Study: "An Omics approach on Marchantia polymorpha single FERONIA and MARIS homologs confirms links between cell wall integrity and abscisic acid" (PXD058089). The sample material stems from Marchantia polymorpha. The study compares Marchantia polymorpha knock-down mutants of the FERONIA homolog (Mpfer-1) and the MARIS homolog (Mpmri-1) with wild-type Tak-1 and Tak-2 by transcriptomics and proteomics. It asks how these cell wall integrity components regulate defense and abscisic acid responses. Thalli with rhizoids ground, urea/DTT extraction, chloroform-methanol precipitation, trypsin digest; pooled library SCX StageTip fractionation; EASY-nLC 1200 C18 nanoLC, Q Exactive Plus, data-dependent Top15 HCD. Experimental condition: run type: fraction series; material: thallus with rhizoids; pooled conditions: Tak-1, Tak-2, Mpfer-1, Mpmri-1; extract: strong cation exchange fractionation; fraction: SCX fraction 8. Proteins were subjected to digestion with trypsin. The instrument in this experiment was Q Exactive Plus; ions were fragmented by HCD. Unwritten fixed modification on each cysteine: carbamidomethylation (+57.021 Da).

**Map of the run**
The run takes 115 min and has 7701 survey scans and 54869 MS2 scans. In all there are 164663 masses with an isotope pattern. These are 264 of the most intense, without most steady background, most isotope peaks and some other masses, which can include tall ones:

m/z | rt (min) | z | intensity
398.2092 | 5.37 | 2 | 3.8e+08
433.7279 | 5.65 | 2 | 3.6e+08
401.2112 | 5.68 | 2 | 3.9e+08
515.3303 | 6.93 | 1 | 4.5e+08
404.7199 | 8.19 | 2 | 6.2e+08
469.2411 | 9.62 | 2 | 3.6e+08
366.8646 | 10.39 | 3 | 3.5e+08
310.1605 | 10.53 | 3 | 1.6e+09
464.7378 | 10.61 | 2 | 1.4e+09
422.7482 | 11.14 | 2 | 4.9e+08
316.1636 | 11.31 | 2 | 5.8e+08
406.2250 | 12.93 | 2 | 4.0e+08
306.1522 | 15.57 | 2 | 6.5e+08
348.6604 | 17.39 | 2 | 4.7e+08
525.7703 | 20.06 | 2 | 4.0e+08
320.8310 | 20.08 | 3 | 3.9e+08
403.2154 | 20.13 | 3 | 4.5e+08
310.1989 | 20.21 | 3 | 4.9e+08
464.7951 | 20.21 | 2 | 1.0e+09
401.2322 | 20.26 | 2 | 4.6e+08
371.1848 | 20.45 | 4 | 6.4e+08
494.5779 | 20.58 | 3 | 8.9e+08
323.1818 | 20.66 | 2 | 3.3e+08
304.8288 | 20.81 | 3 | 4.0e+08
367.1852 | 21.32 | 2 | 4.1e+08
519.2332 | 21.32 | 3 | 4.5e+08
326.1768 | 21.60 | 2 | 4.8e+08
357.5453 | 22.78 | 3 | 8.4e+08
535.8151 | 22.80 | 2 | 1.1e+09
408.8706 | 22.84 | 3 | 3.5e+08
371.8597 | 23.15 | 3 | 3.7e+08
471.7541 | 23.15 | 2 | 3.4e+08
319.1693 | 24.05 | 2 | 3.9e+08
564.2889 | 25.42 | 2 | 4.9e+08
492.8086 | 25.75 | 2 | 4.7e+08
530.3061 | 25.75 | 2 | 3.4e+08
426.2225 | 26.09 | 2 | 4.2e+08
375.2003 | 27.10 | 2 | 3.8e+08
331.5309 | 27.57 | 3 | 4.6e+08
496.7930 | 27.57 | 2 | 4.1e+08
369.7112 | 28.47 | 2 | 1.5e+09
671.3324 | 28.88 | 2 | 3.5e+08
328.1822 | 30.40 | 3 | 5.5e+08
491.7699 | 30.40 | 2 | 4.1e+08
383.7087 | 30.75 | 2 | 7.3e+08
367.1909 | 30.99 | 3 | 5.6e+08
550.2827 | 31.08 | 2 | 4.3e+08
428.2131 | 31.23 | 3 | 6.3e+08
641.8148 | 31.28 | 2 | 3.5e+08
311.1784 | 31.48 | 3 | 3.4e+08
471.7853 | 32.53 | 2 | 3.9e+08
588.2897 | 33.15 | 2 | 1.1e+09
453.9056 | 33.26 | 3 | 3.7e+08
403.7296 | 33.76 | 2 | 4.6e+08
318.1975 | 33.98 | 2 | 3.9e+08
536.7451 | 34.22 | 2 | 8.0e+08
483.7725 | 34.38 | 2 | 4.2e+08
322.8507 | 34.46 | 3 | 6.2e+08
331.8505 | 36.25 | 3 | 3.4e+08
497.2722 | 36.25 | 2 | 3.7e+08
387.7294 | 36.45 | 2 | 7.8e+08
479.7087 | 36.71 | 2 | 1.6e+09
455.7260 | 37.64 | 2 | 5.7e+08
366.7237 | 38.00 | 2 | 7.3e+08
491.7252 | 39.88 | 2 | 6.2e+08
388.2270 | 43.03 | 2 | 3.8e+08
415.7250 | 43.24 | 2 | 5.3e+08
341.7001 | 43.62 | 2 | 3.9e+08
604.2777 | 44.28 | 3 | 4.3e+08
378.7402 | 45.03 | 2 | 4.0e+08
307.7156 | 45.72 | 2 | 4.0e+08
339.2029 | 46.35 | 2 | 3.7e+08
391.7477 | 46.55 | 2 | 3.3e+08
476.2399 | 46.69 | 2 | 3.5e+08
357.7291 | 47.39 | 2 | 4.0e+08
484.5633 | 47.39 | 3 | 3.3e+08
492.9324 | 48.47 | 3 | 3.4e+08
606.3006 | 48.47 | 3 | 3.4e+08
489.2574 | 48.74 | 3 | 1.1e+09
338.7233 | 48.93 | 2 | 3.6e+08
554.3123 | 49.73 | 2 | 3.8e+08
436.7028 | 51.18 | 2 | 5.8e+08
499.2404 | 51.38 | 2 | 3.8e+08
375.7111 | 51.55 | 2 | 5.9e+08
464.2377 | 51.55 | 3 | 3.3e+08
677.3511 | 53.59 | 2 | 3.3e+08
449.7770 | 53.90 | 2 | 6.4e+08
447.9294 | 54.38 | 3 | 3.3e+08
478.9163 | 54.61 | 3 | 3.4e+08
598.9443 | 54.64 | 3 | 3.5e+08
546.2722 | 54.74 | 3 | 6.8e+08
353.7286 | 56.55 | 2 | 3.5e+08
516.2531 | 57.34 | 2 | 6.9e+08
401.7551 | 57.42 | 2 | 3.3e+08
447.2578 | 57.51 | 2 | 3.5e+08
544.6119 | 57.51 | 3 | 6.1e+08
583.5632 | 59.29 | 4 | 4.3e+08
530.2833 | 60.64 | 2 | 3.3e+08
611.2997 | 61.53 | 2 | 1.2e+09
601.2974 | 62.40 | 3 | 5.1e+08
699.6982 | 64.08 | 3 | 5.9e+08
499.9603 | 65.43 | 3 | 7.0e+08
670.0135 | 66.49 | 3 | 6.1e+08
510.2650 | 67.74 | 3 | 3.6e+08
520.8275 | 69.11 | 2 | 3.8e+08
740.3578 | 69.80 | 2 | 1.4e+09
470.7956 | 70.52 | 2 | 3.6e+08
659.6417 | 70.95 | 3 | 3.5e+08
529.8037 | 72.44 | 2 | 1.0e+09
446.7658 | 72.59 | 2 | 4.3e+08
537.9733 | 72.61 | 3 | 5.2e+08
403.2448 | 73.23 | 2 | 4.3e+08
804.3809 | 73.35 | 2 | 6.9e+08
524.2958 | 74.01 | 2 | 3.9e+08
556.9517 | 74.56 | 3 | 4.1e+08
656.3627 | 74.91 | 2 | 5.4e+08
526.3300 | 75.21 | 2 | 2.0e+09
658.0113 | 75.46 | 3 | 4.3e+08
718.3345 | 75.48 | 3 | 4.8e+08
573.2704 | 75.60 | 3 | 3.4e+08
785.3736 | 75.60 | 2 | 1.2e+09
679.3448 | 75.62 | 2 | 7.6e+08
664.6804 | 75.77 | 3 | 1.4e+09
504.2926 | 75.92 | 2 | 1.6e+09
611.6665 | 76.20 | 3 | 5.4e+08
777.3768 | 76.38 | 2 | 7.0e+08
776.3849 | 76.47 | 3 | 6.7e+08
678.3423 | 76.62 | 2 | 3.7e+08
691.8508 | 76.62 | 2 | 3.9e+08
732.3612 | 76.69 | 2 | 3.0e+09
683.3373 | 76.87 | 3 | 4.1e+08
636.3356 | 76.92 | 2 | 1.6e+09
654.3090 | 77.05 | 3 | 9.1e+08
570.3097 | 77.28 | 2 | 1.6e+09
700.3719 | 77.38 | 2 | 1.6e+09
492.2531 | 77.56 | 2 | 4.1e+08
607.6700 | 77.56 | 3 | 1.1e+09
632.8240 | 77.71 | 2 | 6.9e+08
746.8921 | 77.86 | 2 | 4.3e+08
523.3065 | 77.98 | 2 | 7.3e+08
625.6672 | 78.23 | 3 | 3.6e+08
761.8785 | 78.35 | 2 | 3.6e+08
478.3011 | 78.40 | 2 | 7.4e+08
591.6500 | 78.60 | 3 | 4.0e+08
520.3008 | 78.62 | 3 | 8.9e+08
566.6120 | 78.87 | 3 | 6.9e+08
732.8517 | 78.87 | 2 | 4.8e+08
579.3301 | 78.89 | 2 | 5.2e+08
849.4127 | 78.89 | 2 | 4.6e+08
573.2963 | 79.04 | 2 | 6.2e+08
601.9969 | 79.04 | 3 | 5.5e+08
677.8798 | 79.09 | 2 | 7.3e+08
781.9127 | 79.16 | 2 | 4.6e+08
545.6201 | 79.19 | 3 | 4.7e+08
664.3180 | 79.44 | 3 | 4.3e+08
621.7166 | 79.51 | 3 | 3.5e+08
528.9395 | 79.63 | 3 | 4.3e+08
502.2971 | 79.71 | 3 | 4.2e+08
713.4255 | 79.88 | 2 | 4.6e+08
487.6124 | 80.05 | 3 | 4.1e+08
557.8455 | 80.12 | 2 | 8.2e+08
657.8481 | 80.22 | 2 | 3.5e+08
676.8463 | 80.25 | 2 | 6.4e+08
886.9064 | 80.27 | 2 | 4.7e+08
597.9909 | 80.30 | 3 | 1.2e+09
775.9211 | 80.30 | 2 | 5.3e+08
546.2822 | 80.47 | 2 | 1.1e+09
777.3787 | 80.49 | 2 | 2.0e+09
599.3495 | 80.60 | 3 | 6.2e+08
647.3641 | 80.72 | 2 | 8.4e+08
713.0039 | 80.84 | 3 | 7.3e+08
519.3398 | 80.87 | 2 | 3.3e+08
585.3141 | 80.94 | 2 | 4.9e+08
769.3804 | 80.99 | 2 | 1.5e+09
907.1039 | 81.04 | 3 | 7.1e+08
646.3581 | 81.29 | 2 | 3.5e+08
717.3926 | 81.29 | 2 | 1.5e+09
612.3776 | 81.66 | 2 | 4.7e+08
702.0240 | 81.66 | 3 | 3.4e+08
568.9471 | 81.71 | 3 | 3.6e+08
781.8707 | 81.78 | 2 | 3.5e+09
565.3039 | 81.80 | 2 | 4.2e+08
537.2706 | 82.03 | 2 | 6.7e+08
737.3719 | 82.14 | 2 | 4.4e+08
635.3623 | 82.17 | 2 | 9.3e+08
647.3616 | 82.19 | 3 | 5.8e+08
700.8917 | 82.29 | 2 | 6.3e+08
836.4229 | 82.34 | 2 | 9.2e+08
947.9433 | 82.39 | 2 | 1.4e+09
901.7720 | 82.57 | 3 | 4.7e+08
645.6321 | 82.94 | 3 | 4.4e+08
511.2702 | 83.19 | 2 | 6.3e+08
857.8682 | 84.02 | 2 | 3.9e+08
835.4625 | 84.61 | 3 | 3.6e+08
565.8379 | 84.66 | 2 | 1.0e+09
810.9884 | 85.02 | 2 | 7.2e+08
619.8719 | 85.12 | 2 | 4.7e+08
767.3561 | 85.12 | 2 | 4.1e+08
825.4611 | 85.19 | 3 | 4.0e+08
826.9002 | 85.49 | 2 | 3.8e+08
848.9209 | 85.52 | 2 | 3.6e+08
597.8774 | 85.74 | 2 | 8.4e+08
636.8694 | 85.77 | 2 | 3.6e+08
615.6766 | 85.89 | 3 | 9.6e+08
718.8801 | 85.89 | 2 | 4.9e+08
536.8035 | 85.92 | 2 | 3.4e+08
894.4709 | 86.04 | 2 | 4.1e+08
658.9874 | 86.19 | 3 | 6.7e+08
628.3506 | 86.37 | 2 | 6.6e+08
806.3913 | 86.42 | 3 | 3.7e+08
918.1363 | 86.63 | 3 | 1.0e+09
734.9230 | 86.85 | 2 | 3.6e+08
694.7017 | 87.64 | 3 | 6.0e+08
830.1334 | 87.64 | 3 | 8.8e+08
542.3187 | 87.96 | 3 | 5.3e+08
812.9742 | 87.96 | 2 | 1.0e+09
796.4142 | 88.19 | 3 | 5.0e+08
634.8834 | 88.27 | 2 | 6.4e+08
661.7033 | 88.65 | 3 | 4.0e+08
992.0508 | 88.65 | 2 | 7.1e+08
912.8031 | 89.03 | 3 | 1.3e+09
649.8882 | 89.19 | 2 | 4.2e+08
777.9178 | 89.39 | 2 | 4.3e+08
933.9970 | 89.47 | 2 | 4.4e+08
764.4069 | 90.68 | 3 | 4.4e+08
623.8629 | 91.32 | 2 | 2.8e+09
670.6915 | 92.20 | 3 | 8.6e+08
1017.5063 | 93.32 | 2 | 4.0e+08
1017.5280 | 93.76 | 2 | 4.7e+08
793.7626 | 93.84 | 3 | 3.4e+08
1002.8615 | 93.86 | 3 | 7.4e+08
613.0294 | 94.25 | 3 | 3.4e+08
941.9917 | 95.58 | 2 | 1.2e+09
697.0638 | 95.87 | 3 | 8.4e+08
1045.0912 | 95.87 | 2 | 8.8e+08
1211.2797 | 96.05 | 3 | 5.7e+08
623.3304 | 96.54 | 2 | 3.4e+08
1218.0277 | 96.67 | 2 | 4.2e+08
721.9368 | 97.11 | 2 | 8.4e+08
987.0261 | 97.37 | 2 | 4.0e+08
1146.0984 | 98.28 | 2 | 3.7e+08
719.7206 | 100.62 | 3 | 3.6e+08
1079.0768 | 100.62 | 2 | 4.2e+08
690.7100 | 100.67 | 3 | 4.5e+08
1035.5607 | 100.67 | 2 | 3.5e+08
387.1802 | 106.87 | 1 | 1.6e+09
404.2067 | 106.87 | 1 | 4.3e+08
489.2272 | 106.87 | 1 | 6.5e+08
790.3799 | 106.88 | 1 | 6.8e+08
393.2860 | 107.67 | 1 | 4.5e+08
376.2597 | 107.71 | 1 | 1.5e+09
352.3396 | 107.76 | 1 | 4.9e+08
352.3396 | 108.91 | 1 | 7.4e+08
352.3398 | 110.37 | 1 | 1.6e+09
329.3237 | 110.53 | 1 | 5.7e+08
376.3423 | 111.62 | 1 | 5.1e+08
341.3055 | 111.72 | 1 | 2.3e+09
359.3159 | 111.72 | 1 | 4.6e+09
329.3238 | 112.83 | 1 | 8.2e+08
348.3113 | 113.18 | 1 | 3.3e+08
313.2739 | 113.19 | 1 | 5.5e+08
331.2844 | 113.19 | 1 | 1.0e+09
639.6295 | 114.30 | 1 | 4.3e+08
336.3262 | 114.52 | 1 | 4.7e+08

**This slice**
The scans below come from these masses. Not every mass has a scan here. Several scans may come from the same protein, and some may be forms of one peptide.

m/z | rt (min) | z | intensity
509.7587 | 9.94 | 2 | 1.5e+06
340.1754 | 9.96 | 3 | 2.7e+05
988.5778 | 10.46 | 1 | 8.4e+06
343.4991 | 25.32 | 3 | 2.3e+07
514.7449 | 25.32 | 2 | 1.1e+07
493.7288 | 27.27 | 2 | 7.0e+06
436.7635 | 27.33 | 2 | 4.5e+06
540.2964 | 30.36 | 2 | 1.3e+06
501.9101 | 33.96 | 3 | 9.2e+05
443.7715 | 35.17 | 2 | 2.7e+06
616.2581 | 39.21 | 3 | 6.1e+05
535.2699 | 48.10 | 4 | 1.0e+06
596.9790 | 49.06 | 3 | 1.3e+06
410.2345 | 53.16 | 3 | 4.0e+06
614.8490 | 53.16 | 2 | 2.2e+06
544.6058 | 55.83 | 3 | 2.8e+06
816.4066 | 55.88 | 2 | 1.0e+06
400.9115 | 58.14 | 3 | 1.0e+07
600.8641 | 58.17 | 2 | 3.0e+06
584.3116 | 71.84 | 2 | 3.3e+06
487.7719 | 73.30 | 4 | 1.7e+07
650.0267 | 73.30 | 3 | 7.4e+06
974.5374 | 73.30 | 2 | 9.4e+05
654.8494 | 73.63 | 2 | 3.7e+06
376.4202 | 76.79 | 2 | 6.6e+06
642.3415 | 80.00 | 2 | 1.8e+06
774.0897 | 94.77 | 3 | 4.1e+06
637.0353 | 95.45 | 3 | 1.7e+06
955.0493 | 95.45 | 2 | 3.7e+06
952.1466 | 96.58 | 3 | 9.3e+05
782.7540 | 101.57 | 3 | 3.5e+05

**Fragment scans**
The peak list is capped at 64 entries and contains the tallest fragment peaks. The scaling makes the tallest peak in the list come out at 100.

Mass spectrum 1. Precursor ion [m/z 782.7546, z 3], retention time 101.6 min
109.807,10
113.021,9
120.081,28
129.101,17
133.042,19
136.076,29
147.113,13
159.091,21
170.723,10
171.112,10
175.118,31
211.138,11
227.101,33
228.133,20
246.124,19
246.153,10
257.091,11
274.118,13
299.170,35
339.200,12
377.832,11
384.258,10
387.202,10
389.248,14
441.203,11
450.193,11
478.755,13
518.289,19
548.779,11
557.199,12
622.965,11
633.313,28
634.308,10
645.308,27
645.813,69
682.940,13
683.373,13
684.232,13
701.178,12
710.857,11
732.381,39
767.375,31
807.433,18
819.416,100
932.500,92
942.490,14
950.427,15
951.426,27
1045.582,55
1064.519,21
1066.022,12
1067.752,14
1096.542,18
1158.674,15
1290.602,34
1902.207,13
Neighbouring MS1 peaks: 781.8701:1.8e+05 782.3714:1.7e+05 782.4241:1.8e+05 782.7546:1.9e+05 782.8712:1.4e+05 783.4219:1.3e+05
Top hit: INALTAATEAACLILSVDETIR picked at isotope +1
How sure: 99%
Source protein: T-complex protein 1 subunit eta (AXG93_4259s1110, A0A176WS04)
Fragment annotation:
  819.416 y7
  932.500 y8
  1045.582 y9
  732.381 y6
  299.170 b3
  175.118 y1
  633.313 y5
  228.133 b2
  133.042 imm. C(cam)
  518.289 y4
  1158.674 y10
  389.248 y3
  387.202 int(CLI)

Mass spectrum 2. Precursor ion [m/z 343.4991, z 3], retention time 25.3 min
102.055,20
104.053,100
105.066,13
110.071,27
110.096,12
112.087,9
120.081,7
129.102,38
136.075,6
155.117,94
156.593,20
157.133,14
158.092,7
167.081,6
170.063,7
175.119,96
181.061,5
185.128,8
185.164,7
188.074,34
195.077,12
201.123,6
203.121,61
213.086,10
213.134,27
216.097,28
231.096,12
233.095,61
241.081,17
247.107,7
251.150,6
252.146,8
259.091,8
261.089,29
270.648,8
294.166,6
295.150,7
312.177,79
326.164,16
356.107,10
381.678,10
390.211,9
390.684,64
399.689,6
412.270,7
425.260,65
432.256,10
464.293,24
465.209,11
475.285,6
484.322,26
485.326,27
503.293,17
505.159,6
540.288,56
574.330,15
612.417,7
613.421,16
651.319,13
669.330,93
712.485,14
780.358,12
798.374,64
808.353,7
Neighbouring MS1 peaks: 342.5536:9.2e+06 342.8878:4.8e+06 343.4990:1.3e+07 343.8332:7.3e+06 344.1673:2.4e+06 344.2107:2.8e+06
Top hit: VMEEDLHR
How sure: 99%
Source protein: T-complex protein 1 subunit eta (AXG93_4259s1110, A0A176WS04)
Fragment annotation:
  104.053 imm. M
  175.119 y1
  669.330 y5
  312.177 y2
  425.260 y3
  390.684 y6-H2O²⁺
  798.374 y6
  233.095 int(ME-CO)
  203.121 a2
  540.288 y4
  261.089 int(ME)
  213.134 y3²⁺
  110.071 imm. H
  156.593 y2²⁺
  102.055 imm. E
  241.081 int(EE-H2O)
  326.164 y5-H2O²⁺
  651.319 y5-H2O
  231.096 int(EE-CO)
  780.358 y6-H2O
  465.209 y7²⁺
  112.087 imm. R-NH3
  270.648 y4²⁺
  259.091 int(EE)
  295.150 y2-NH3
  158.092 y1-NH3
  399.689 y6²⁺
  294.166 y2-H2O
  251.150 int(LH)
  505.159 int(MEED)

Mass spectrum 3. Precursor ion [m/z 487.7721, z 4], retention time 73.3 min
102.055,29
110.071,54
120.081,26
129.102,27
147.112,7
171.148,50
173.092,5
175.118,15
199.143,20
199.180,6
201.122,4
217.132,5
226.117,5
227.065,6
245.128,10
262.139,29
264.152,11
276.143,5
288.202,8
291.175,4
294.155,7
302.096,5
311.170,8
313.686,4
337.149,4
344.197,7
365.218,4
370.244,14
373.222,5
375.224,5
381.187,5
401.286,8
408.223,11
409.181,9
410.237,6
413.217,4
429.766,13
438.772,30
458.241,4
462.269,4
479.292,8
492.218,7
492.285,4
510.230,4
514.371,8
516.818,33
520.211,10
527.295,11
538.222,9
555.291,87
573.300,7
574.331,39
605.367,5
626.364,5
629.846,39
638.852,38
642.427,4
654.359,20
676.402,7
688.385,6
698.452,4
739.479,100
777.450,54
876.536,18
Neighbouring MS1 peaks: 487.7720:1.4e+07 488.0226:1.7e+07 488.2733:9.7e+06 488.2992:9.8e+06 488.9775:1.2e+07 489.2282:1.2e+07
Top hit: EAKPFVEDGVHPQLIIR
How sure: 99%
Source protein: T-complex protein 1 subunit eta (AXG93_4259s1110, A0A176WS04)
Fragment annotation:
  739.479 y6
  555.291 b5-H2O
  110.071 imm. H
  574.331 y10²⁺
  629.846 y11-H2O²⁺
  638.852 y11²⁺
  516.818 y9²⁺
  438.772 y7²⁺
  102.055 a1
  120.081 imm. F
  654.359 b6-H2O
  876.536 y7
  175.118 y1
  370.244 y6²⁺
  408.223 b4-H2O
  245.128 int(PF)
  409.181 int(DGVH)
  401.286 y3
  288.202 y2
  514.371 y4
  311.170 b3-H2O
  294.155 int(GVH)
  573.300 b5
  344.197 int(PFV)
  688.385 y12²⁺
  373.222 int(KPF)
  173.092 a2
  226.117 int(PQ)
  217.132 int(PF-CO)
  302.096 int(EDG)
  642.427 y5

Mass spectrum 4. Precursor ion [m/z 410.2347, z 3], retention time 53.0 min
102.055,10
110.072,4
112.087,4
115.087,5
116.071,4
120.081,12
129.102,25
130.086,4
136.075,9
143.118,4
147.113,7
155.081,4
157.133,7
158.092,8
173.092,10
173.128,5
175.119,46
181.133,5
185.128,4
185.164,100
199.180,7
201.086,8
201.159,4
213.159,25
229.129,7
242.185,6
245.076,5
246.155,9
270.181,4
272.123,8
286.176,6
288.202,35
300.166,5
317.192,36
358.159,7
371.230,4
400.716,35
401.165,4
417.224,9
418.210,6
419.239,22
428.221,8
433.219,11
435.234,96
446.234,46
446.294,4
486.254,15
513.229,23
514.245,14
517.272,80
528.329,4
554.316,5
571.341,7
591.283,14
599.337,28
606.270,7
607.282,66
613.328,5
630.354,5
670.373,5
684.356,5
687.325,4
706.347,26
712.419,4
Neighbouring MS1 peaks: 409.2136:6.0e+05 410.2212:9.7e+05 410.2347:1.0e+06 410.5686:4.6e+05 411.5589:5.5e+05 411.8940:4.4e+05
Top hit: LKEDILAEAAR
How sure: 99%
Source protein: Tyrosine specific protein phosphatases domain-containing protein (Mp_3g04400, A0AAF6AXD3)
Fragment annotation:
  517.272 y5
  175.119 y1
  446.234 y4
  317.192 y3
  599.337 b5
  486.254 b4
  102.055 imm. E
  246.155 y2
  428.221 y4-H2O
  272.123 int(AEA)
  158.092 y1-NH3
  229.129 y2-NH3
  358.159 int(EDI)
  571.341 a5
  242.185 b2
  613.328 y6-NH3
  630.354 y6
  300.166 y3-NH3
  112.087 imm. R-NH3
  712.419 b6
  371.230 b3

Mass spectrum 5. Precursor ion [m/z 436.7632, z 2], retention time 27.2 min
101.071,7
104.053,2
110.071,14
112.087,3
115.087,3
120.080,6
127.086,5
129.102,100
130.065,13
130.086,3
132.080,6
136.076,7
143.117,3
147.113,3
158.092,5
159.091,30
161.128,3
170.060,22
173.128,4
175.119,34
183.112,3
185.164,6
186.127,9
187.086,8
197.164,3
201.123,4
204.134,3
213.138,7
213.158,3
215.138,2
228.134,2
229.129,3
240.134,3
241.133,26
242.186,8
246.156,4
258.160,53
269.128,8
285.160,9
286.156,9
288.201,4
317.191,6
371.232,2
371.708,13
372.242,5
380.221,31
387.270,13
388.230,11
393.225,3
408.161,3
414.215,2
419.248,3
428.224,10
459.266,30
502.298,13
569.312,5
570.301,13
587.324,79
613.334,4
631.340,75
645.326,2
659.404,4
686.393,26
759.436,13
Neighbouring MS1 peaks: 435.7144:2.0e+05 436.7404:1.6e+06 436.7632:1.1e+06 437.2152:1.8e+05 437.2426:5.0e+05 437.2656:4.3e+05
Top hit: LKEDVLR
How sure: 95%
Source protein: Tyrosine specific protein phosphatases domain-containing protein (Mp_3g04400, A0AAF6AXD3)
Fragment annotation:
  631.340 y5
  175.119 y1
  380.221 y6²⁺
  502.298 y4
  387.270 y3
  371.708 y6-NH3²⁺
  759.436 y6
  242.186 b2
  158.092 y1-NH3
  288.201 y2
  613.334 y5-H2O
  112.087 imm. R-NH3
  371.232 b3
Probably co-isolated: WVQAAAAR (2+, m/z 436.74): y2 246.156, b2 286.156, y3 317.191, y4 388.230, b3 414.215, y5 459.266, y6 587.324, y7 686.393

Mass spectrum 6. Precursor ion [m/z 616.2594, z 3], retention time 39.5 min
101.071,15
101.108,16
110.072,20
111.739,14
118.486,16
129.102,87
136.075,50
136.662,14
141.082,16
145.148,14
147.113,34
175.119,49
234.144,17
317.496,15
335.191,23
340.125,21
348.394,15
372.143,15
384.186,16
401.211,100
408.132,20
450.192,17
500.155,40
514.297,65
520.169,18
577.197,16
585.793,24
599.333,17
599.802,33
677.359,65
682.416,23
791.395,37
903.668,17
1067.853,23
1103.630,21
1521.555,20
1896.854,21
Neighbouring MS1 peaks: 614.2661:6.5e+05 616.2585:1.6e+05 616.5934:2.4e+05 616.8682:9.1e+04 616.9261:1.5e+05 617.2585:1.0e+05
Top hit: SDHCPGCQNNYLPER
How sure: 99%
Source protein: Tyrosine specific protein phosphatases domain-containing protein (Mp_3g04400, A0AAF6AXD3)
Fragment annotation:
  401.211 y3
  677.359 y5
  514.297 y4
  136.075 imm. Y
  175.119 y1
  500.155 b4
  340.125 b3
  110.072 imm. H
  520.169 b9-NH3²⁺
  577.197 b10-NH3²⁺
  384.186 y3-NH3
  101.071 imm. Q

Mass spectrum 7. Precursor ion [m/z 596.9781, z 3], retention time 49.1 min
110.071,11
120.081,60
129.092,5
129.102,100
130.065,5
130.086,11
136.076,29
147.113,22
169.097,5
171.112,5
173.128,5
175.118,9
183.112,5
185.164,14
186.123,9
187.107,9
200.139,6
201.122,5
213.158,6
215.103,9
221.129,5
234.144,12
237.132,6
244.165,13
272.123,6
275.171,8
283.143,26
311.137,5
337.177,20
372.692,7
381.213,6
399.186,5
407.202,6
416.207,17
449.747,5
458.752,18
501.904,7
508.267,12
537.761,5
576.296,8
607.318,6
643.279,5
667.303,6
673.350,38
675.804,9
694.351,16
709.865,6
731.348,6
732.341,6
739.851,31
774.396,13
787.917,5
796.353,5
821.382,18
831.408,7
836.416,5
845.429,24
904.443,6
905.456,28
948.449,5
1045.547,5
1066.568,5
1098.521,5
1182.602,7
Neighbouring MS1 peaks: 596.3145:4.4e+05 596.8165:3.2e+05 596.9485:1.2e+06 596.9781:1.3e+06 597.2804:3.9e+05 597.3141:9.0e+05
Top hit: VDGVHVHSIATPSVDGAK
How sure: 99%
Source protein: Tyrosine specific protein phosphatases domain-containing protein (Mp_3g04400, A0AAF6AXD3)
Fragment annotation:
  129.102 y1-H2O
  673.350 y7
  845.429 y9
  147.113 y1
  337.177 y7²⁺
  416.207 b8²⁺
  774.396 y8
  508.267 b10²⁺
  110.071 imm. H
  130.086 y1-NH3
  215.103 b2
  187.107 a2
  275.171 y3
  576.296 y6
  831.408 b8
  1182.602 y12
  372.692 b7²⁺
  200.139 y2-H2O
  407.202 b8-H2O²⁺
  607.318 b6
  272.123 b3
  709.865 y14²⁺
  836.416 y17-H2O²⁺
  787.917 y16²⁺
  399.186 int(PSVD)
  201.122 y2-NH3
  1045.547 y11

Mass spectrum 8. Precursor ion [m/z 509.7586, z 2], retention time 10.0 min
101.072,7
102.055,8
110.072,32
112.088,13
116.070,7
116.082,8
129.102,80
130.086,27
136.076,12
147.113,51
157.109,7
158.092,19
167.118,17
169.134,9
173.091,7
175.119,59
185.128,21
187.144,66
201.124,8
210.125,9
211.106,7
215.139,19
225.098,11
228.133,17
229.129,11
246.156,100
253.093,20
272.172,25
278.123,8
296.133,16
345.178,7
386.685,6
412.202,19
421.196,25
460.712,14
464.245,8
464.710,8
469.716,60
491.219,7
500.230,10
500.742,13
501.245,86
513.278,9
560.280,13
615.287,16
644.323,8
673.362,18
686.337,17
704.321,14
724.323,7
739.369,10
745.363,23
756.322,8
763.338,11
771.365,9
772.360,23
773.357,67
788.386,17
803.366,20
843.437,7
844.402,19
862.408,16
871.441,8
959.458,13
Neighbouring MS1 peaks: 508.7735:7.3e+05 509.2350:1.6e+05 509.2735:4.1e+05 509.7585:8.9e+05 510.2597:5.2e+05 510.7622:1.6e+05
Top hit: RVEQMEAR
How sure: 99%
Source protein: Tyrosine specific protein phosphatases domain-containing protein (Mp_3g04400, A0AAF6AXD3)
Fragment annotation:
  246.156 y2
  501.245 precursor-NH3²⁺
  773.357 b6
  175.119 y1
  745.363 a6
  158.092 y1-NH3
  844.402 b7
  862.408 y7
  112.088 imm. R-NH3
  229.129 y2-NH3
  763.338 y6
  513.278 b4
  644.323 b5
  102.055 imm. E
  157.109 y1-H2O
  101.072 imm. Q

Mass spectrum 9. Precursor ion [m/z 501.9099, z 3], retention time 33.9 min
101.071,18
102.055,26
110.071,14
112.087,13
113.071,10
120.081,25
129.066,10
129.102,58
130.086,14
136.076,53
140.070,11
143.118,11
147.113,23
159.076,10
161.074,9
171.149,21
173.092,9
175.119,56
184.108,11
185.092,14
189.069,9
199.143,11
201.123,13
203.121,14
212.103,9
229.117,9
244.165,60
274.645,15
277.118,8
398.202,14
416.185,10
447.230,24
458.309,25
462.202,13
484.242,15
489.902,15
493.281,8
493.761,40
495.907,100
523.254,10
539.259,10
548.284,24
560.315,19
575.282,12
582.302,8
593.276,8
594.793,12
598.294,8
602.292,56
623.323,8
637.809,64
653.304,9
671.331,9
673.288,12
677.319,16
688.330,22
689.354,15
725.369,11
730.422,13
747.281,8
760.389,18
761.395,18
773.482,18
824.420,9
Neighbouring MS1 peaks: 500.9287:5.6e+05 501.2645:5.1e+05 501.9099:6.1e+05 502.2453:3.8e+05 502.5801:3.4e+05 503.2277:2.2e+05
Top hit: QTAGTRPDEPFER
How sure: 99%
Source protein: Anaphase-promoting complex subunit 4 WD40 domain-containing protein (Mp_3g04900, A0AAF6AXI4)
Fragment annotation:
  495.907 precursor-H2O³⁺
  637.809 y11²⁺
  602.292 y10²⁺
  175.119 y1
  102.055 imm. E
  120.081 imm. F
  548.284 y4
  688.330 y12²⁺
  101.071 a1
  677.319 y5
  274.645 y4²⁺
  112.087 imm. R-NH3
  523.254 y8²⁺
  212.103 b2-H2O
  598.294 b6-NH3
  593.276 y10-H2O²⁺

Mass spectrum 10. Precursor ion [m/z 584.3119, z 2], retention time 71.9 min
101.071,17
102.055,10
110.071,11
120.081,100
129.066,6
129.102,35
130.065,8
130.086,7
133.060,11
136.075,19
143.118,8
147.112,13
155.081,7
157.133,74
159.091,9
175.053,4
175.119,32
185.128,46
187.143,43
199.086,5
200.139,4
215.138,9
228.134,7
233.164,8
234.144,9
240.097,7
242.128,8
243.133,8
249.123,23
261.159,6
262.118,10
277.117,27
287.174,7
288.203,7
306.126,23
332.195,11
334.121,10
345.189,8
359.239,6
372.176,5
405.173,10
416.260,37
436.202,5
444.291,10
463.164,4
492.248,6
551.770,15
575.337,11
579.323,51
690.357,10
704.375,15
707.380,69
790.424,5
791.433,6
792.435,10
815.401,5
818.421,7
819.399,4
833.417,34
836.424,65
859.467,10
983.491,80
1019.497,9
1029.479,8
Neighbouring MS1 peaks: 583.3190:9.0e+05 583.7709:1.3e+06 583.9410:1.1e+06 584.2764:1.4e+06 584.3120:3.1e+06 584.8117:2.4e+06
Top hit: ALFEQYGAIR
How sure: 99%
Source protein: RRM domain-containing protein (MARPO_0031s0102, A0A2R6X7Q3)
Fragment annotation:
  120.081 imm. F
  983.491 y8
  157.133 a2
  707.380 y6
  836.424 y7
  579.323 y5
  185.128 b2
  416.260 y4
  175.119 y1
  277.117 int(FE)
  249.123 int(FE-CO)
  136.075 imm. Y
  101.071 imm. Q
  332.195 b3
  405.173 int(FEQ)
  102.055 imm. E
  690.357 y6-NH3
  233.164 int(LF-CO)
  288.203 y2
  129.066 int(GA)
  492.248 y8²⁺
  261.159 int(LF)
  359.239 y3
  819.399 y7-NH3

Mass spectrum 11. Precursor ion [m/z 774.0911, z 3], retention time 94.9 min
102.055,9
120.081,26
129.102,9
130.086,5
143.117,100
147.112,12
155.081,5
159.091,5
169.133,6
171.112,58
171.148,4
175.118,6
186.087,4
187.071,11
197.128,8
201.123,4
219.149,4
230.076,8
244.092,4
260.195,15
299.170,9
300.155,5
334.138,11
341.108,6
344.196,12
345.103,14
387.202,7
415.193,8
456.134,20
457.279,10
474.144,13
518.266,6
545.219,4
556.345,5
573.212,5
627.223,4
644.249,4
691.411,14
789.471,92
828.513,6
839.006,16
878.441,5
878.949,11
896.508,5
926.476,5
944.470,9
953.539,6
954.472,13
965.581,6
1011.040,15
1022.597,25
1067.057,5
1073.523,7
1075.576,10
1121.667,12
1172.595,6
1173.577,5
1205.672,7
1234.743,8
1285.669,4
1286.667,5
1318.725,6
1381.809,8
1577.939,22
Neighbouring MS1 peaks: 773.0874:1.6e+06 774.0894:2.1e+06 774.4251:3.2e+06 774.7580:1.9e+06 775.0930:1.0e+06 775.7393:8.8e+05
Top hit: AVEDNDVPVFLVGHDLGGLIIK
How sure: 99%
Source protein: NB-ARC domain-containing protein (Mp_4g08290, A0AAF6B7P7)
Fragment annotation:
  143.117 a2
  789.471 y15²⁺
  171.112 b2
  120.081 imm. F
  1022.597 y10
  1577.939 y15
  839.006 y16²⁺
  260.195 y2
  345.103 int(DND)
  691.411 y13²⁺
  474.144 int(EDND)
  147.112 y1
  344.196 int(PVF)
  1121.667 y11
  457.279 int(PVFL)
  1075.576 y20²⁺
  129.102 y1-H2O
  102.055 imm. E
  1234.743 y12
  197.128 int(VP)
  1381.809 y13
  230.076 int(DN)
  953.539 y18²⁺
  169.133 int(VP-CO)
  965.581 y9
  828.513 y8
  556.345 int(PVFLV)
  1067.057 y20-NH3²⁺
  130.086 y1-NH3
  896.508 y17²⁺
  300.155 b3
  644.249 b6
  627.223 b6-NH3

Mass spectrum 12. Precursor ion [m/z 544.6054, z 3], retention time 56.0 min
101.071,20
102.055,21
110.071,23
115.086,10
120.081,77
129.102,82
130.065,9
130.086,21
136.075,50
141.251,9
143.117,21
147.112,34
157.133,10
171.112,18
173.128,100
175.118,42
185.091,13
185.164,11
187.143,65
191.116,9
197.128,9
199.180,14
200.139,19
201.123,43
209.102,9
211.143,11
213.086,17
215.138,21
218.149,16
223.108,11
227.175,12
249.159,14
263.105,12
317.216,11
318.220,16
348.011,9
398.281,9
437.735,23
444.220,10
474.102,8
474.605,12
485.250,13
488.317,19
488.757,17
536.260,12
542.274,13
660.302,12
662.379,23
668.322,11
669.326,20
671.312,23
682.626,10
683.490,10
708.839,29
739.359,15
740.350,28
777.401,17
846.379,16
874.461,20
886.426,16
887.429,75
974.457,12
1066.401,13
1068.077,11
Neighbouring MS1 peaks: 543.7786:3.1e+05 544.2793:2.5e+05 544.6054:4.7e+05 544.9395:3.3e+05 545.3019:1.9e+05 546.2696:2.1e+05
Top hit: HAYLGESPDSSSIIR
How sure: 99%
Source protein: RRM domain-containing protein (MARPO_0031s0102, A0A2R6X7Q3)
Fragment annotation:
  136.075 imm. Y
  175.118 y1
  110.071 imm. H
  437.735 y8²⁺
  671.312 b6
  662.379 y6
  102.055 imm. E
  874.461 y8
  488.317 y4
  777.401 y7
  739.359 y14-NH3²⁺
  485.250 b4
  542.274 b5
  209.102 b2

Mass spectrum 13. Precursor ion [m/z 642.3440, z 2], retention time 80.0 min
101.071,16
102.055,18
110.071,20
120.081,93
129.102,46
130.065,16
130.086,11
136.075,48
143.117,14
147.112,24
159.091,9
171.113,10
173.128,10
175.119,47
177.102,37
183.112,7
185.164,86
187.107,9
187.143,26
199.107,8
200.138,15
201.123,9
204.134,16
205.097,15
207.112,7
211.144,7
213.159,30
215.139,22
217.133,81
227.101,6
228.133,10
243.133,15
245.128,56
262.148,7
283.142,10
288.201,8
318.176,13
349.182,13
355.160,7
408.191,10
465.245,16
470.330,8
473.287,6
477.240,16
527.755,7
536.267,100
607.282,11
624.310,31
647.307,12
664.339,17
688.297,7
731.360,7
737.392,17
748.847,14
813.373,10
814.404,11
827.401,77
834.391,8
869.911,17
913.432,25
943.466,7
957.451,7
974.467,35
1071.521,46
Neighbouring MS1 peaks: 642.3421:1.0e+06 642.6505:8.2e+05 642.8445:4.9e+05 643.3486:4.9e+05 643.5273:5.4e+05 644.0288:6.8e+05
Top hit: IVPFYQAFNGK
How sure: 99%
Source protein: RRM domain-containing protein (MARPO_0031s0102, A0A2R6X7Q3)
Fragment annotation:
  536.267 y9²⁺
  120.081 imm. F
  185.164 a2
  217.133 int(PF-CO)
  827.401 y7
  245.128 int(PF)
  136.075 imm. Y
  129.102 y1-H2O
  1071.521 y9
  974.467 y8
  213.159 b2
  147.112 y1
  664.339 y6
  101.071 imm. Q
  204.134 y2
  465.245 y4
  318.176 y3
  647.307 y6-NH3
  130.086 y1-NH3
  607.282 int(PFYQA)
  408.191 int(PFY)
  187.107 y2-NH3
  957.451 y8-NH3
  527.755 y9-NH3²⁺

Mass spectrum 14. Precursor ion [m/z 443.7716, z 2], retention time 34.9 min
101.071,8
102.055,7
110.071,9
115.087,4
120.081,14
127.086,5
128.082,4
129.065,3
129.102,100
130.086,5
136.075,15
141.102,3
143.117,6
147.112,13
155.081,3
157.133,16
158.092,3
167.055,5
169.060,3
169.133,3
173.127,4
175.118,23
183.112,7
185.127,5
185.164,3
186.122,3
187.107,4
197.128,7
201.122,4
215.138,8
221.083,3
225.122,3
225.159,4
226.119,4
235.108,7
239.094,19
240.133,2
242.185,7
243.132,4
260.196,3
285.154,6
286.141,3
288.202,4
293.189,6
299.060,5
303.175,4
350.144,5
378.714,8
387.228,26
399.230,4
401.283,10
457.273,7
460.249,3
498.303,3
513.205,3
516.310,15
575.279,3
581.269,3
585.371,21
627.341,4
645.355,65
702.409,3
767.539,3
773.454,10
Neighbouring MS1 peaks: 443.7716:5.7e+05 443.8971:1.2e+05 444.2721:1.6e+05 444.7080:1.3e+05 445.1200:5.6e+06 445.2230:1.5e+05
Top hit: LKEDILR
How sure: 99%
Source protein: Tyrosine specific protein phosphatases domain-containing protein (Mp_3g04400, A0AAF6AXD3)
Fragment annotation:
  645.355 y5
  387.228 y6²⁺
  175.118 y1
  516.310 y4
  773.454 y6
  401.283 y3
  378.714 y6-NH3²⁺
  102.055 imm. E
  242.185 b2
  627.341 y5-H2O
  288.202 y2
  225.159 b2-NH3
  498.303 y4-H2O
  158.092 y1-NH3

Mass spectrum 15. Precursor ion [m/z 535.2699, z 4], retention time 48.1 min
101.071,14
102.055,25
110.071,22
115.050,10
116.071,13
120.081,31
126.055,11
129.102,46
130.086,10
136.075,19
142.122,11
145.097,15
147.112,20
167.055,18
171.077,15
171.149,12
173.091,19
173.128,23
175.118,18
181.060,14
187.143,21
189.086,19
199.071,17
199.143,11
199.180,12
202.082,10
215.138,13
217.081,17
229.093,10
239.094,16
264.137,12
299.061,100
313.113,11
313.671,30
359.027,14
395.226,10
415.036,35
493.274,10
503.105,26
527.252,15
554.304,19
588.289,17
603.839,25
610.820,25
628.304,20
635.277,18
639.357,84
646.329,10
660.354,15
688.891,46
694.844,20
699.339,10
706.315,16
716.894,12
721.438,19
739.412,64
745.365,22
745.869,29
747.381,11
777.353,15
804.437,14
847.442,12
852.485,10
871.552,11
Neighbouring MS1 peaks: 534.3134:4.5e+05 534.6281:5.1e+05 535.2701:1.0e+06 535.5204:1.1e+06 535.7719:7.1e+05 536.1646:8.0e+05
Top hit: ESGGNSETVAVRPLDVGTHGR
How sure: 99%
Source protein: Anaphase-promoting complex subunit 4 WD40 domain-containing protein (Mp_3g04900, A0AAF6AXI4)
Fragment annotation:
  639.357 y12²⁺
  739.412 y14²⁺
  688.891 y13²⁺
  313.671 y6²⁺
  102.055 a1
  603.839 y11²⁺
  110.071 imm. H
  189.086 a2
  554.304 y10²⁺
  175.118 y1
  217.081 b2
  199.071 b2-H2O
  264.137 y5²⁺
  847.442 y16²⁺
  313.113 b4-H2O
  202.082 int(SGG)
  493.274 y14³⁺
  229.093 int(GGN)

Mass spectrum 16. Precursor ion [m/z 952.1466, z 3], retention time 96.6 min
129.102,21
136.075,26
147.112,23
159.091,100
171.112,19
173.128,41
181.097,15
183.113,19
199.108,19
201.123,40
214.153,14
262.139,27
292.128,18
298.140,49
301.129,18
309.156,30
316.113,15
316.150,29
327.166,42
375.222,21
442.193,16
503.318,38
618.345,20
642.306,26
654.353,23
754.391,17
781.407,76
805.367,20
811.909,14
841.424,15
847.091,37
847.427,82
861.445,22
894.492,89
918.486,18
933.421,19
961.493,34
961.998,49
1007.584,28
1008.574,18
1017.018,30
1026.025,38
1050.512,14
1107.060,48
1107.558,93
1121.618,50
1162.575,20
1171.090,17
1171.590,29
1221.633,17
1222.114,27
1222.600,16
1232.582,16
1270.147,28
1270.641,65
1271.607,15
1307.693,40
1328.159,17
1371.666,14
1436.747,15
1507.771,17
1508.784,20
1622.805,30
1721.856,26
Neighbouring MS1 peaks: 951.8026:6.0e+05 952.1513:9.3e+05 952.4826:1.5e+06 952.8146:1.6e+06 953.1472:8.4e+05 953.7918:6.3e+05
Top hit: LSDPTQYQSIVDAEWNIIYDKLDK
How sure: 99%
Source protein: T-complex protein 1 subunit eta (AXG93_4259s1110, A0A176WS04)
Fragment annotation:
  159.091 imm. W
  1107.558 y18²⁺ 13C
  894.492 y7
  847.427 y21³⁺ 13C
  781.407 y6
  1270.641 y21²⁺ 13C
  1121.618 y9
  298.140 b3-H2O
  961.998 y16²⁺ 13C
  1107.060 y18²⁺
  327.166 int(PTQ)
  173.128 a2
  201.123 b2
  1307.693 y10
  503.318 y4
  847.091 y21³⁺
  961.493 y16²⁺
  309.156 int(PTQ-H2O)
  1017.018 y17-NH3²⁺
  1622.805 y13
  1171.590 y19²⁺ 13C
  316.150 b3
  1270.147 y21²⁺
  1007.584 y8
  262.139 y2
  1721.856 y14
  136.075 imm. Y
  642.306 b6
  147.112 y1
  654.353 y10²⁺
  861.445 y14²⁺
  129.102 y1-H2O
  375.222 y3
  805.367 b7
  1162.575 y19-NH3²⁺
  618.345 y5
  1508.784 y12 13C
  199.108 int(PT)
  183.113 b2-H2O
  171.112 int(PT-CO)
  933.421 b8
  301.129 int(WN)
  292.128 int(QY)
  1507.771 y12
  1171.090 y19²⁺
  754.391 y12²⁺
  442.193 int(DPTQ)
  1436.747 y11
  316.113 int(DAE)
  181.097 int(PT-H2O)
  811.909 y13²⁺

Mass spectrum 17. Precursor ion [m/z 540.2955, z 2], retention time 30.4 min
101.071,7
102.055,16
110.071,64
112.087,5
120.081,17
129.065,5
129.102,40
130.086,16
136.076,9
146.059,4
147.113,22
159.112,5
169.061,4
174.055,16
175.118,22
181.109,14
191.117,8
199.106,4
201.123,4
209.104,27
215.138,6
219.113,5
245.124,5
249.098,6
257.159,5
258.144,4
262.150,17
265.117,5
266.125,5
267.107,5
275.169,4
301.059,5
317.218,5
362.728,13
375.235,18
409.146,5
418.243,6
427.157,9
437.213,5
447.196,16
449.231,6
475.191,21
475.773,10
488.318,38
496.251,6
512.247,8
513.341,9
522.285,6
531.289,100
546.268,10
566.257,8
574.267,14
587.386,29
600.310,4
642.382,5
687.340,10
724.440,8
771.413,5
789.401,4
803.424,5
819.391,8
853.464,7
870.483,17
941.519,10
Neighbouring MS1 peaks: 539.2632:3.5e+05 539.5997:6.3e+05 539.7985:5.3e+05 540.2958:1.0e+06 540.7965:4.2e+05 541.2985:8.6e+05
Top hit: EPEHVIISR
How sure: 98%
Source protein: Tyrosine specific protein phosphatases domain-containing protein (Mp_3g04400, A0AAF6AXD3)
Fragment annotation:
  531.289 precursor-H2O²⁺
  110.071 imm. H
  488.318 y4
  587.386 y5
  175.118 y1
  475.191 b4-H2O
  375.235 y3
  262.150 y2
  102.055 a1
  574.267 b5-H2O
  362.728 y6²⁺
  475.773 y8²⁺
  687.340 b6-H2O
  724.440 y6
  418.243 y7-H2O²⁺
  249.098 int(EH-H2O)
  267.107 int(EH)
  112.087 imm. R-NH3
  245.124 y2-NH3
  199.106 a2
  201.123 int(IS)

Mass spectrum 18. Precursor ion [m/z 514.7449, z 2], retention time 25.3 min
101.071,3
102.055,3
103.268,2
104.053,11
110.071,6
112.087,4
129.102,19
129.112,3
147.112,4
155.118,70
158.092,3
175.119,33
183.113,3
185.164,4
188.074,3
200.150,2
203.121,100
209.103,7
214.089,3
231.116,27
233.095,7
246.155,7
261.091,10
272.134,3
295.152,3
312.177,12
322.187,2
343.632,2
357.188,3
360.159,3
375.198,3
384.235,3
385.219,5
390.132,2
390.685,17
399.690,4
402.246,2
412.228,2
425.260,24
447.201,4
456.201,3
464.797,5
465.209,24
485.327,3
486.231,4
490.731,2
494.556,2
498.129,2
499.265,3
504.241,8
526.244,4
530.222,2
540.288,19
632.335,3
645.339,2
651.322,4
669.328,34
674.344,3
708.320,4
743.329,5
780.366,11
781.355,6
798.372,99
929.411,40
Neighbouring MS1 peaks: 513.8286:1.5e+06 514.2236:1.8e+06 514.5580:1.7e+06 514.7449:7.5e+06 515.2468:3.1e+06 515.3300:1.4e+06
Same neutral mass as scan 2, in a different charge state and at about the same time. Shared peaks include that scan's y1, y2, y3, y4, y5, y6, y6²⁺ and y7²⁺.
Top hit: VMEEDLHR
How sure: 99%
Source protein: T-complex protein 1 subunit eta (AXG93_4259s1110, A0A176WS04)
Fragment annotation:
  203.121 a2
  798.372 y6
  929.411 y7
  669.328 y5
  175.119 y1
  231.116 b2
  425.260 y3
  465.209 y7²⁺
  540.288 y4
  390.685 y6-H2O²⁺
  312.177 y2
  104.053 imm. M
  780.366 y6-H2O
  261.091 int(ME)
  233.095 int(ME-CO)
  110.071 imm. H
  651.322 y5-H2O
  399.690 y6²⁺
  112.087 imm. R-NH3
  295.152 y2-NH3
  456.201 y7-H2O²⁺
  360.159 b3
  102.055 imm. E
  158.092 y1-NH3
  129.112 imm. R
  390.132 int(MEE)

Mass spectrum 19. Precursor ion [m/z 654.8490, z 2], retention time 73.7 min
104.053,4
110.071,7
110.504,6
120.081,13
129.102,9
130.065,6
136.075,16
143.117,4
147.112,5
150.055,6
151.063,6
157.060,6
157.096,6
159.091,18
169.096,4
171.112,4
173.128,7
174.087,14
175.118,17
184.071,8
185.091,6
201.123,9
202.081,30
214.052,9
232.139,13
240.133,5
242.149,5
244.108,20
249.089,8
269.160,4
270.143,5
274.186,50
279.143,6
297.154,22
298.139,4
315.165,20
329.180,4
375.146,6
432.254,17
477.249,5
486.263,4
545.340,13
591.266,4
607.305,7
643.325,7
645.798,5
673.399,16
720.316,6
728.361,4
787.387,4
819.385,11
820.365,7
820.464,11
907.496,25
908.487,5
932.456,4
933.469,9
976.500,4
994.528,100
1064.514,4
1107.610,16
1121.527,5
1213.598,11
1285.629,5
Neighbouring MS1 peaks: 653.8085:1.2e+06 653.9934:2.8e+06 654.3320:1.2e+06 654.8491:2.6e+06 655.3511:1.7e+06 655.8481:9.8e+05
Top hit: NSISSFQITVGR
How sure: 99%
Source protein: COBRA C-terminal domain-containing protein (AXG93_4577s1060, A0A176W6S7)
Fragment annotation:
  994.528 y9
  202.081 b2
  907.496 y8
  297.154 b3-H2O
  315.165 b3
  175.118 y1
  432.254 y4
  1107.610 y10
  673.399 y6
  174.087 a2
  545.340 y5
  232.139 y2
  120.081 imm. F
  820.464 y7
  201.123 int(SI)
  129.102 int(VG-CO)
  184.071 b2-H2O
  173.128 int(SI-CO)
  157.096 int(VG)
  242.149 int(QI)
  298.139 b3-NH3

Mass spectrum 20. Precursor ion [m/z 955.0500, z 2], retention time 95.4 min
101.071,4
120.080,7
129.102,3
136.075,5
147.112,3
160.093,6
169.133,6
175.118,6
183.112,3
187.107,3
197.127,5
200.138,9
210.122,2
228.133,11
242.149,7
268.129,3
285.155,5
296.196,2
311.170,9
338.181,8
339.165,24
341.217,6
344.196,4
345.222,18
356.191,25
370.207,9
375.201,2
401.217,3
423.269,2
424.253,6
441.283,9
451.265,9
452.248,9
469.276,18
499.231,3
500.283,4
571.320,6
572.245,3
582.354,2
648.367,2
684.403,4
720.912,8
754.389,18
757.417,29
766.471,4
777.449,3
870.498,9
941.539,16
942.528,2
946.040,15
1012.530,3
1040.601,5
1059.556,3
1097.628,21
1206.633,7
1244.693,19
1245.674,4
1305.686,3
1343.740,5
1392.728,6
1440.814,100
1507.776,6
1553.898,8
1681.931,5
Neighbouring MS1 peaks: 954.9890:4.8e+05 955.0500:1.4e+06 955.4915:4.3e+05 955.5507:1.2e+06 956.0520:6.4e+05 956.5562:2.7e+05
Top hit: QVGALPVFGVAIPTVDGIR
How sure: 99%
Source protein: Tyrosine specific protein phosphatases domain-containing protein (Mp_3g04400, A0AAF6AXD3)
Fragment annotation:
  1440.814 y14
  757.417 y7
  356.191 b4
  339.165 b4-NH3
  1097.628 y11
  1244.693 y12
  345.222 y3
  469.276 b5
  941.539 y9
  946.040 precursor-H2O²⁺
  228.133 b2
  441.283 a5
  870.498 y8
  452.248 b5-NH3
  451.265 b5-H2O
  200.138 a2
  338.181 b4-H2O
  1553.898 y15
  720.912 y14²⁺
  242.149 int(GAL)
  120.080 imm. F
  175.118 y1
  571.320 int(PVFGVA)
  169.133 int(PV-CO)
  341.217 int(VGAL)
  285.155 b3
  197.127 int(PV)
  1040.601 y10
  344.196 int(PVF)
  500.283 int(PVFGV)
  101.071 a1
  777.449 y15²⁺
  401.217 int(PVFG)
  268.129 b3-NH3
  210.122 b2-H2O
  375.201 int(FGVA)
  648.367 b7-NH3

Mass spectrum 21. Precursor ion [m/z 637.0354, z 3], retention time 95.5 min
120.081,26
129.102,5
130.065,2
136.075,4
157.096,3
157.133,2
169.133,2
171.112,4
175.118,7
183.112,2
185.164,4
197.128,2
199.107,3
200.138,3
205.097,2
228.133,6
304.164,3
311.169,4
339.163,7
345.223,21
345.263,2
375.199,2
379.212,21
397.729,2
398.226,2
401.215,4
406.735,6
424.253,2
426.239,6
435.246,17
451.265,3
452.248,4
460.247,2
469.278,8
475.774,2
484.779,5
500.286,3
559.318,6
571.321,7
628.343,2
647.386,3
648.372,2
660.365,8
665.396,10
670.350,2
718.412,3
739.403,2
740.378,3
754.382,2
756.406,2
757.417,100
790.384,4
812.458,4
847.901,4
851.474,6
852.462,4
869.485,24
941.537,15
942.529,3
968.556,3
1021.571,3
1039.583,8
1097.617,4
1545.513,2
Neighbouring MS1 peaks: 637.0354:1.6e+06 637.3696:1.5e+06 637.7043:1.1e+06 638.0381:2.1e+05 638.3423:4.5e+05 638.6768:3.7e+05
The same neutral mass as scan 20, at another charge and at about the same time. The peaks in common include that scan's b2, b5, y1, y3, y7, y9 and y11.
Top hit: QVGALPVFGVAIPTVDGIR
How sure: 99%
Source protein: Tyrosine specific protein phosphatases domain-containing protein (Mp_3g04400, A0AAF6AXD3)
Fragment annotation:
  757.417 y7
  120.081 imm. F
  869.485 b9
  345.223 y3
  379.212 y7²⁺
  941.537 y9
  665.396 b7
  1039.583 b11
  660.365 y6
  469.278 b5
  339.163 b4-NH3
  571.321 int(PVFGVA)
  175.118 y1
  851.474 b9-H2O
  228.133 b2
  559.318 y5
  129.102 int(VG-CO)
  171.112 int(VA)
  852.462 b9-NH3
  401.215 int(PVFG)
  452.248 b5-NH3
  812.458 b8
  1097.617 y11
  200.138 a2
  500.286 int(PVFGV)
  199.107 int(PT)
  968.556 b10
  157.096 int(VG)
  304.164 int(VFG)
  451.265 b5-H2O
  1021.571 b11-H2O
  647.386 b7-H2O
  739.403 y7-H2O
  460.247 y4
  375.199 int(FGVA)
  205.097 int(FG)
  169.133 int(PV-CO)
  197.128 int(PV)
  648.372 b7-NH3

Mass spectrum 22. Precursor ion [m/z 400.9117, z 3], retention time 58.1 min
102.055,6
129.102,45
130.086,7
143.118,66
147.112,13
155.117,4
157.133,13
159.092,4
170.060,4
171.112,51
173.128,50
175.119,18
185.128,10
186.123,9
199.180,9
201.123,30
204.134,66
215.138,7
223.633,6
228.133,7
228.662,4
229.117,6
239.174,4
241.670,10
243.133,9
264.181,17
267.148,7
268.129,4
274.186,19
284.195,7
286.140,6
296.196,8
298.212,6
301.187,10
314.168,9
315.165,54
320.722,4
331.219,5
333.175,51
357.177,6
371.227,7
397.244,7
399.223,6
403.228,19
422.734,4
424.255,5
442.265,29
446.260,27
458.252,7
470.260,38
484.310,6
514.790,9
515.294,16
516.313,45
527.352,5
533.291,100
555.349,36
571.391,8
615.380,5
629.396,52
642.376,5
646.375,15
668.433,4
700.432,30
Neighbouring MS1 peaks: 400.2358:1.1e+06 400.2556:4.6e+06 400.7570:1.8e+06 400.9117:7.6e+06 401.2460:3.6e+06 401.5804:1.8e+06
Top hit: IKELAISIEGK
How sure: 99%
Source protein: T-complex protein 1 subunit eta (AXG93_4259s1110, A0A176WS04)
Fragment annotation:
  533.291 y5
  204.134 y2
  315.165 y3-H2O
  333.175 y3
  129.102 y1-H2O
  555.349 b5
  442.265 int(KELA)
  446.260 y4
  646.375 y6
  147.112 y1
  186.123 y2-H2O
  314.168 int(ELA)
  371.227 b3
  130.086 y1-NH3
  267.148 y5²⁺
  223.633 y4²⁺
  298.212 int(LAI)
  484.310 b4
  102.055 imm. E
  527.352 a5
  668.433 b6

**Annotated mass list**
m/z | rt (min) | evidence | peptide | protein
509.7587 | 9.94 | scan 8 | RVEQMEAR | Tyrosine specific protein phosphatases domain-containing protein (A0AAF6AXD3)
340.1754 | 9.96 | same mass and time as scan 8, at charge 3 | RVEQMEAR | Tyrosine specific protein phosphatases domain-containing protein (A0AAF6AXD3)
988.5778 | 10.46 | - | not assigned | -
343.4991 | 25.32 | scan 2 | VMEEDLHR | T-complex protein 1 subunit eta (A0A176WS04)
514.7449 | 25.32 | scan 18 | VMEEDLHR | T-complex protein 1 subunit eta (A0A176WS04)
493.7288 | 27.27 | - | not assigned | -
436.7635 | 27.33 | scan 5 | LKEDVLR | Tyrosine specific protein phosphatases domain-containing protein (A0AAF6AXD3)
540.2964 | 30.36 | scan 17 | EPEHVIISR | Tyrosine specific protein phosphatases domain-containing protein (A0AAF6AXD3)
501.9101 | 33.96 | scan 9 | QTAGTRPDEPFER | Anaphase-promoting complex subunit 4 WD40 domain-containing protein (A0AAF6AXI4)
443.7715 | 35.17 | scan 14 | LKEDILR | Tyrosine specific protein phosphatases domain-containing protein (A0AAF6AXD3)
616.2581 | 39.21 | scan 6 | SDHCPGCQNNYLPER | Tyrosine specific protein phosphatases domain-containing protein (A0AAF6AXD3)
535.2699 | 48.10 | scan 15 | ESGGNSETVAVRPLDVGTHGR | Anaphase-promoting complex subunit 4 WD40 domain-containing protein (A0AAF6AXI4)
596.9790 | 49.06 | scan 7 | VDGVHVHSIATPSVDGAK | Tyrosine specific protein phosphatases domain-containing protein (A0AAF6AXD3)
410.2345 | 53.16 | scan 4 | LKEDILAEAAR | Tyrosine specific protein phosphatases domain-containing protein (A0AAF6AXD3)
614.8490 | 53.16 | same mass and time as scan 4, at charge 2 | LKEDILAEAAR | Tyrosine specific protein phosphatases domain-containing protein (A0AAF6AXD3)
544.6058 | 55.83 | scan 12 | HAYLGESPDSSSIIR | RRM domain-containing protein (A0A2R6X7Q3)
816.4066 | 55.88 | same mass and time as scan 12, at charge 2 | HAYLGESPDSSSIIR | RRM domain-containing protein (A0A2R6X7Q3)
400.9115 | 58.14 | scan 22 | IKELAISIEGK | T-complex protein 1 subunit eta (A0A176WS04)
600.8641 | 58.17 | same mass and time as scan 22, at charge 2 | IKELAISIEGK | T-complex protein 1 subunit eta (A0A176WS04)
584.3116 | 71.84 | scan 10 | ALFEQYGAIR | RRM domain-containing protein (A0A2R6X7Q3)
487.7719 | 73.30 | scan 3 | EAKPFVEDGVHPQLIIR | T-complex protein 1 subunit eta (A0A176WS04)
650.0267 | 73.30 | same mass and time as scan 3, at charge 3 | EAKPFVEDGVHPQLIIR | T-complex protein 1 subunit eta (A0A176WS04)
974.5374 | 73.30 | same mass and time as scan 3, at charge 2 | EAKPFVEDGVHPQLIIR | T-complex protein 1 subunit eta (A0A176WS04)
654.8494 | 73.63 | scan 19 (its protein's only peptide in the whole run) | NSISSFQITVGR | COBRA C-terminal domain-containing protein (A0A176W6S7) (rests on one peptide)
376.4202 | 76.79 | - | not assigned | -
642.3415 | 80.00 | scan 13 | IVPFYQAFNGK | RRM domain-containing protein (A0A2R6X7Q3)
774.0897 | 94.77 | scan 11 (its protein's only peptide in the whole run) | AVEDNDVPVFLVGHDLGGLIIK | NB-ARC domain-containing protein (A0AAF6B7P7) (rests on one peptide)
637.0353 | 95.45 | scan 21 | QVGALPVFGVAIPTVDGIR | Tyrosine specific protein phosphatases domain-containing protein (A0AAF6AXD3)
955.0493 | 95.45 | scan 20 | QVGALPVFGVAIPTVDGIR | Tyrosine specific protein phosphatases domain-containing protein (A0AAF6AXD3)
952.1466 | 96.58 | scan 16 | LSDPTQYQSIVDAEWNIIYDKLDK | T-complex protein 1 subunit eta (A0A176WS04)
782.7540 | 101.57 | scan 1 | INALTAATEAACLILSVDETIR picked at isotope +1 | T-complex protein 1 subunit eta (A0A176WS04)

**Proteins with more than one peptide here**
- Scans 1, 2, 3, 16, 18 and 22: 5 peptides of T-complex protein 1 subunit eta (AXG93_4259s1110, A0A176WS04). These scans cover residues 178-194, 207-217, 328-351, 385-392 and 574-595 of its 710 residues.
- Scans 4, 5, 6, 7, 8, 14, 17, 20 and 21: 8 peptides of Tyrosine specific protein phosphatases domain-containing protein (Mp_3g04400, A0AAF6AXD3). These scans cover residues 6-14, 50-68, 123-137, 445-459, 549-555, 905-922 and 988-998 of its 1267 residues.
- Scans 9 and 15: 2 peptides of Anaphase-promoting complex subunit 4 WD40 domain-containing protein (Mp_3g04900, A0AAF6AXI4). These scans cover residues 260-272 and 343-363 of its 833 residues.
- Scans 10, 12 and 13: 3 peptides of RRM domain-containing protein (MARPO_0031s0102, A0A2R6X7Q3). These scans cover residues 346-355, 752-766 and 930-940 of its 1062 residues.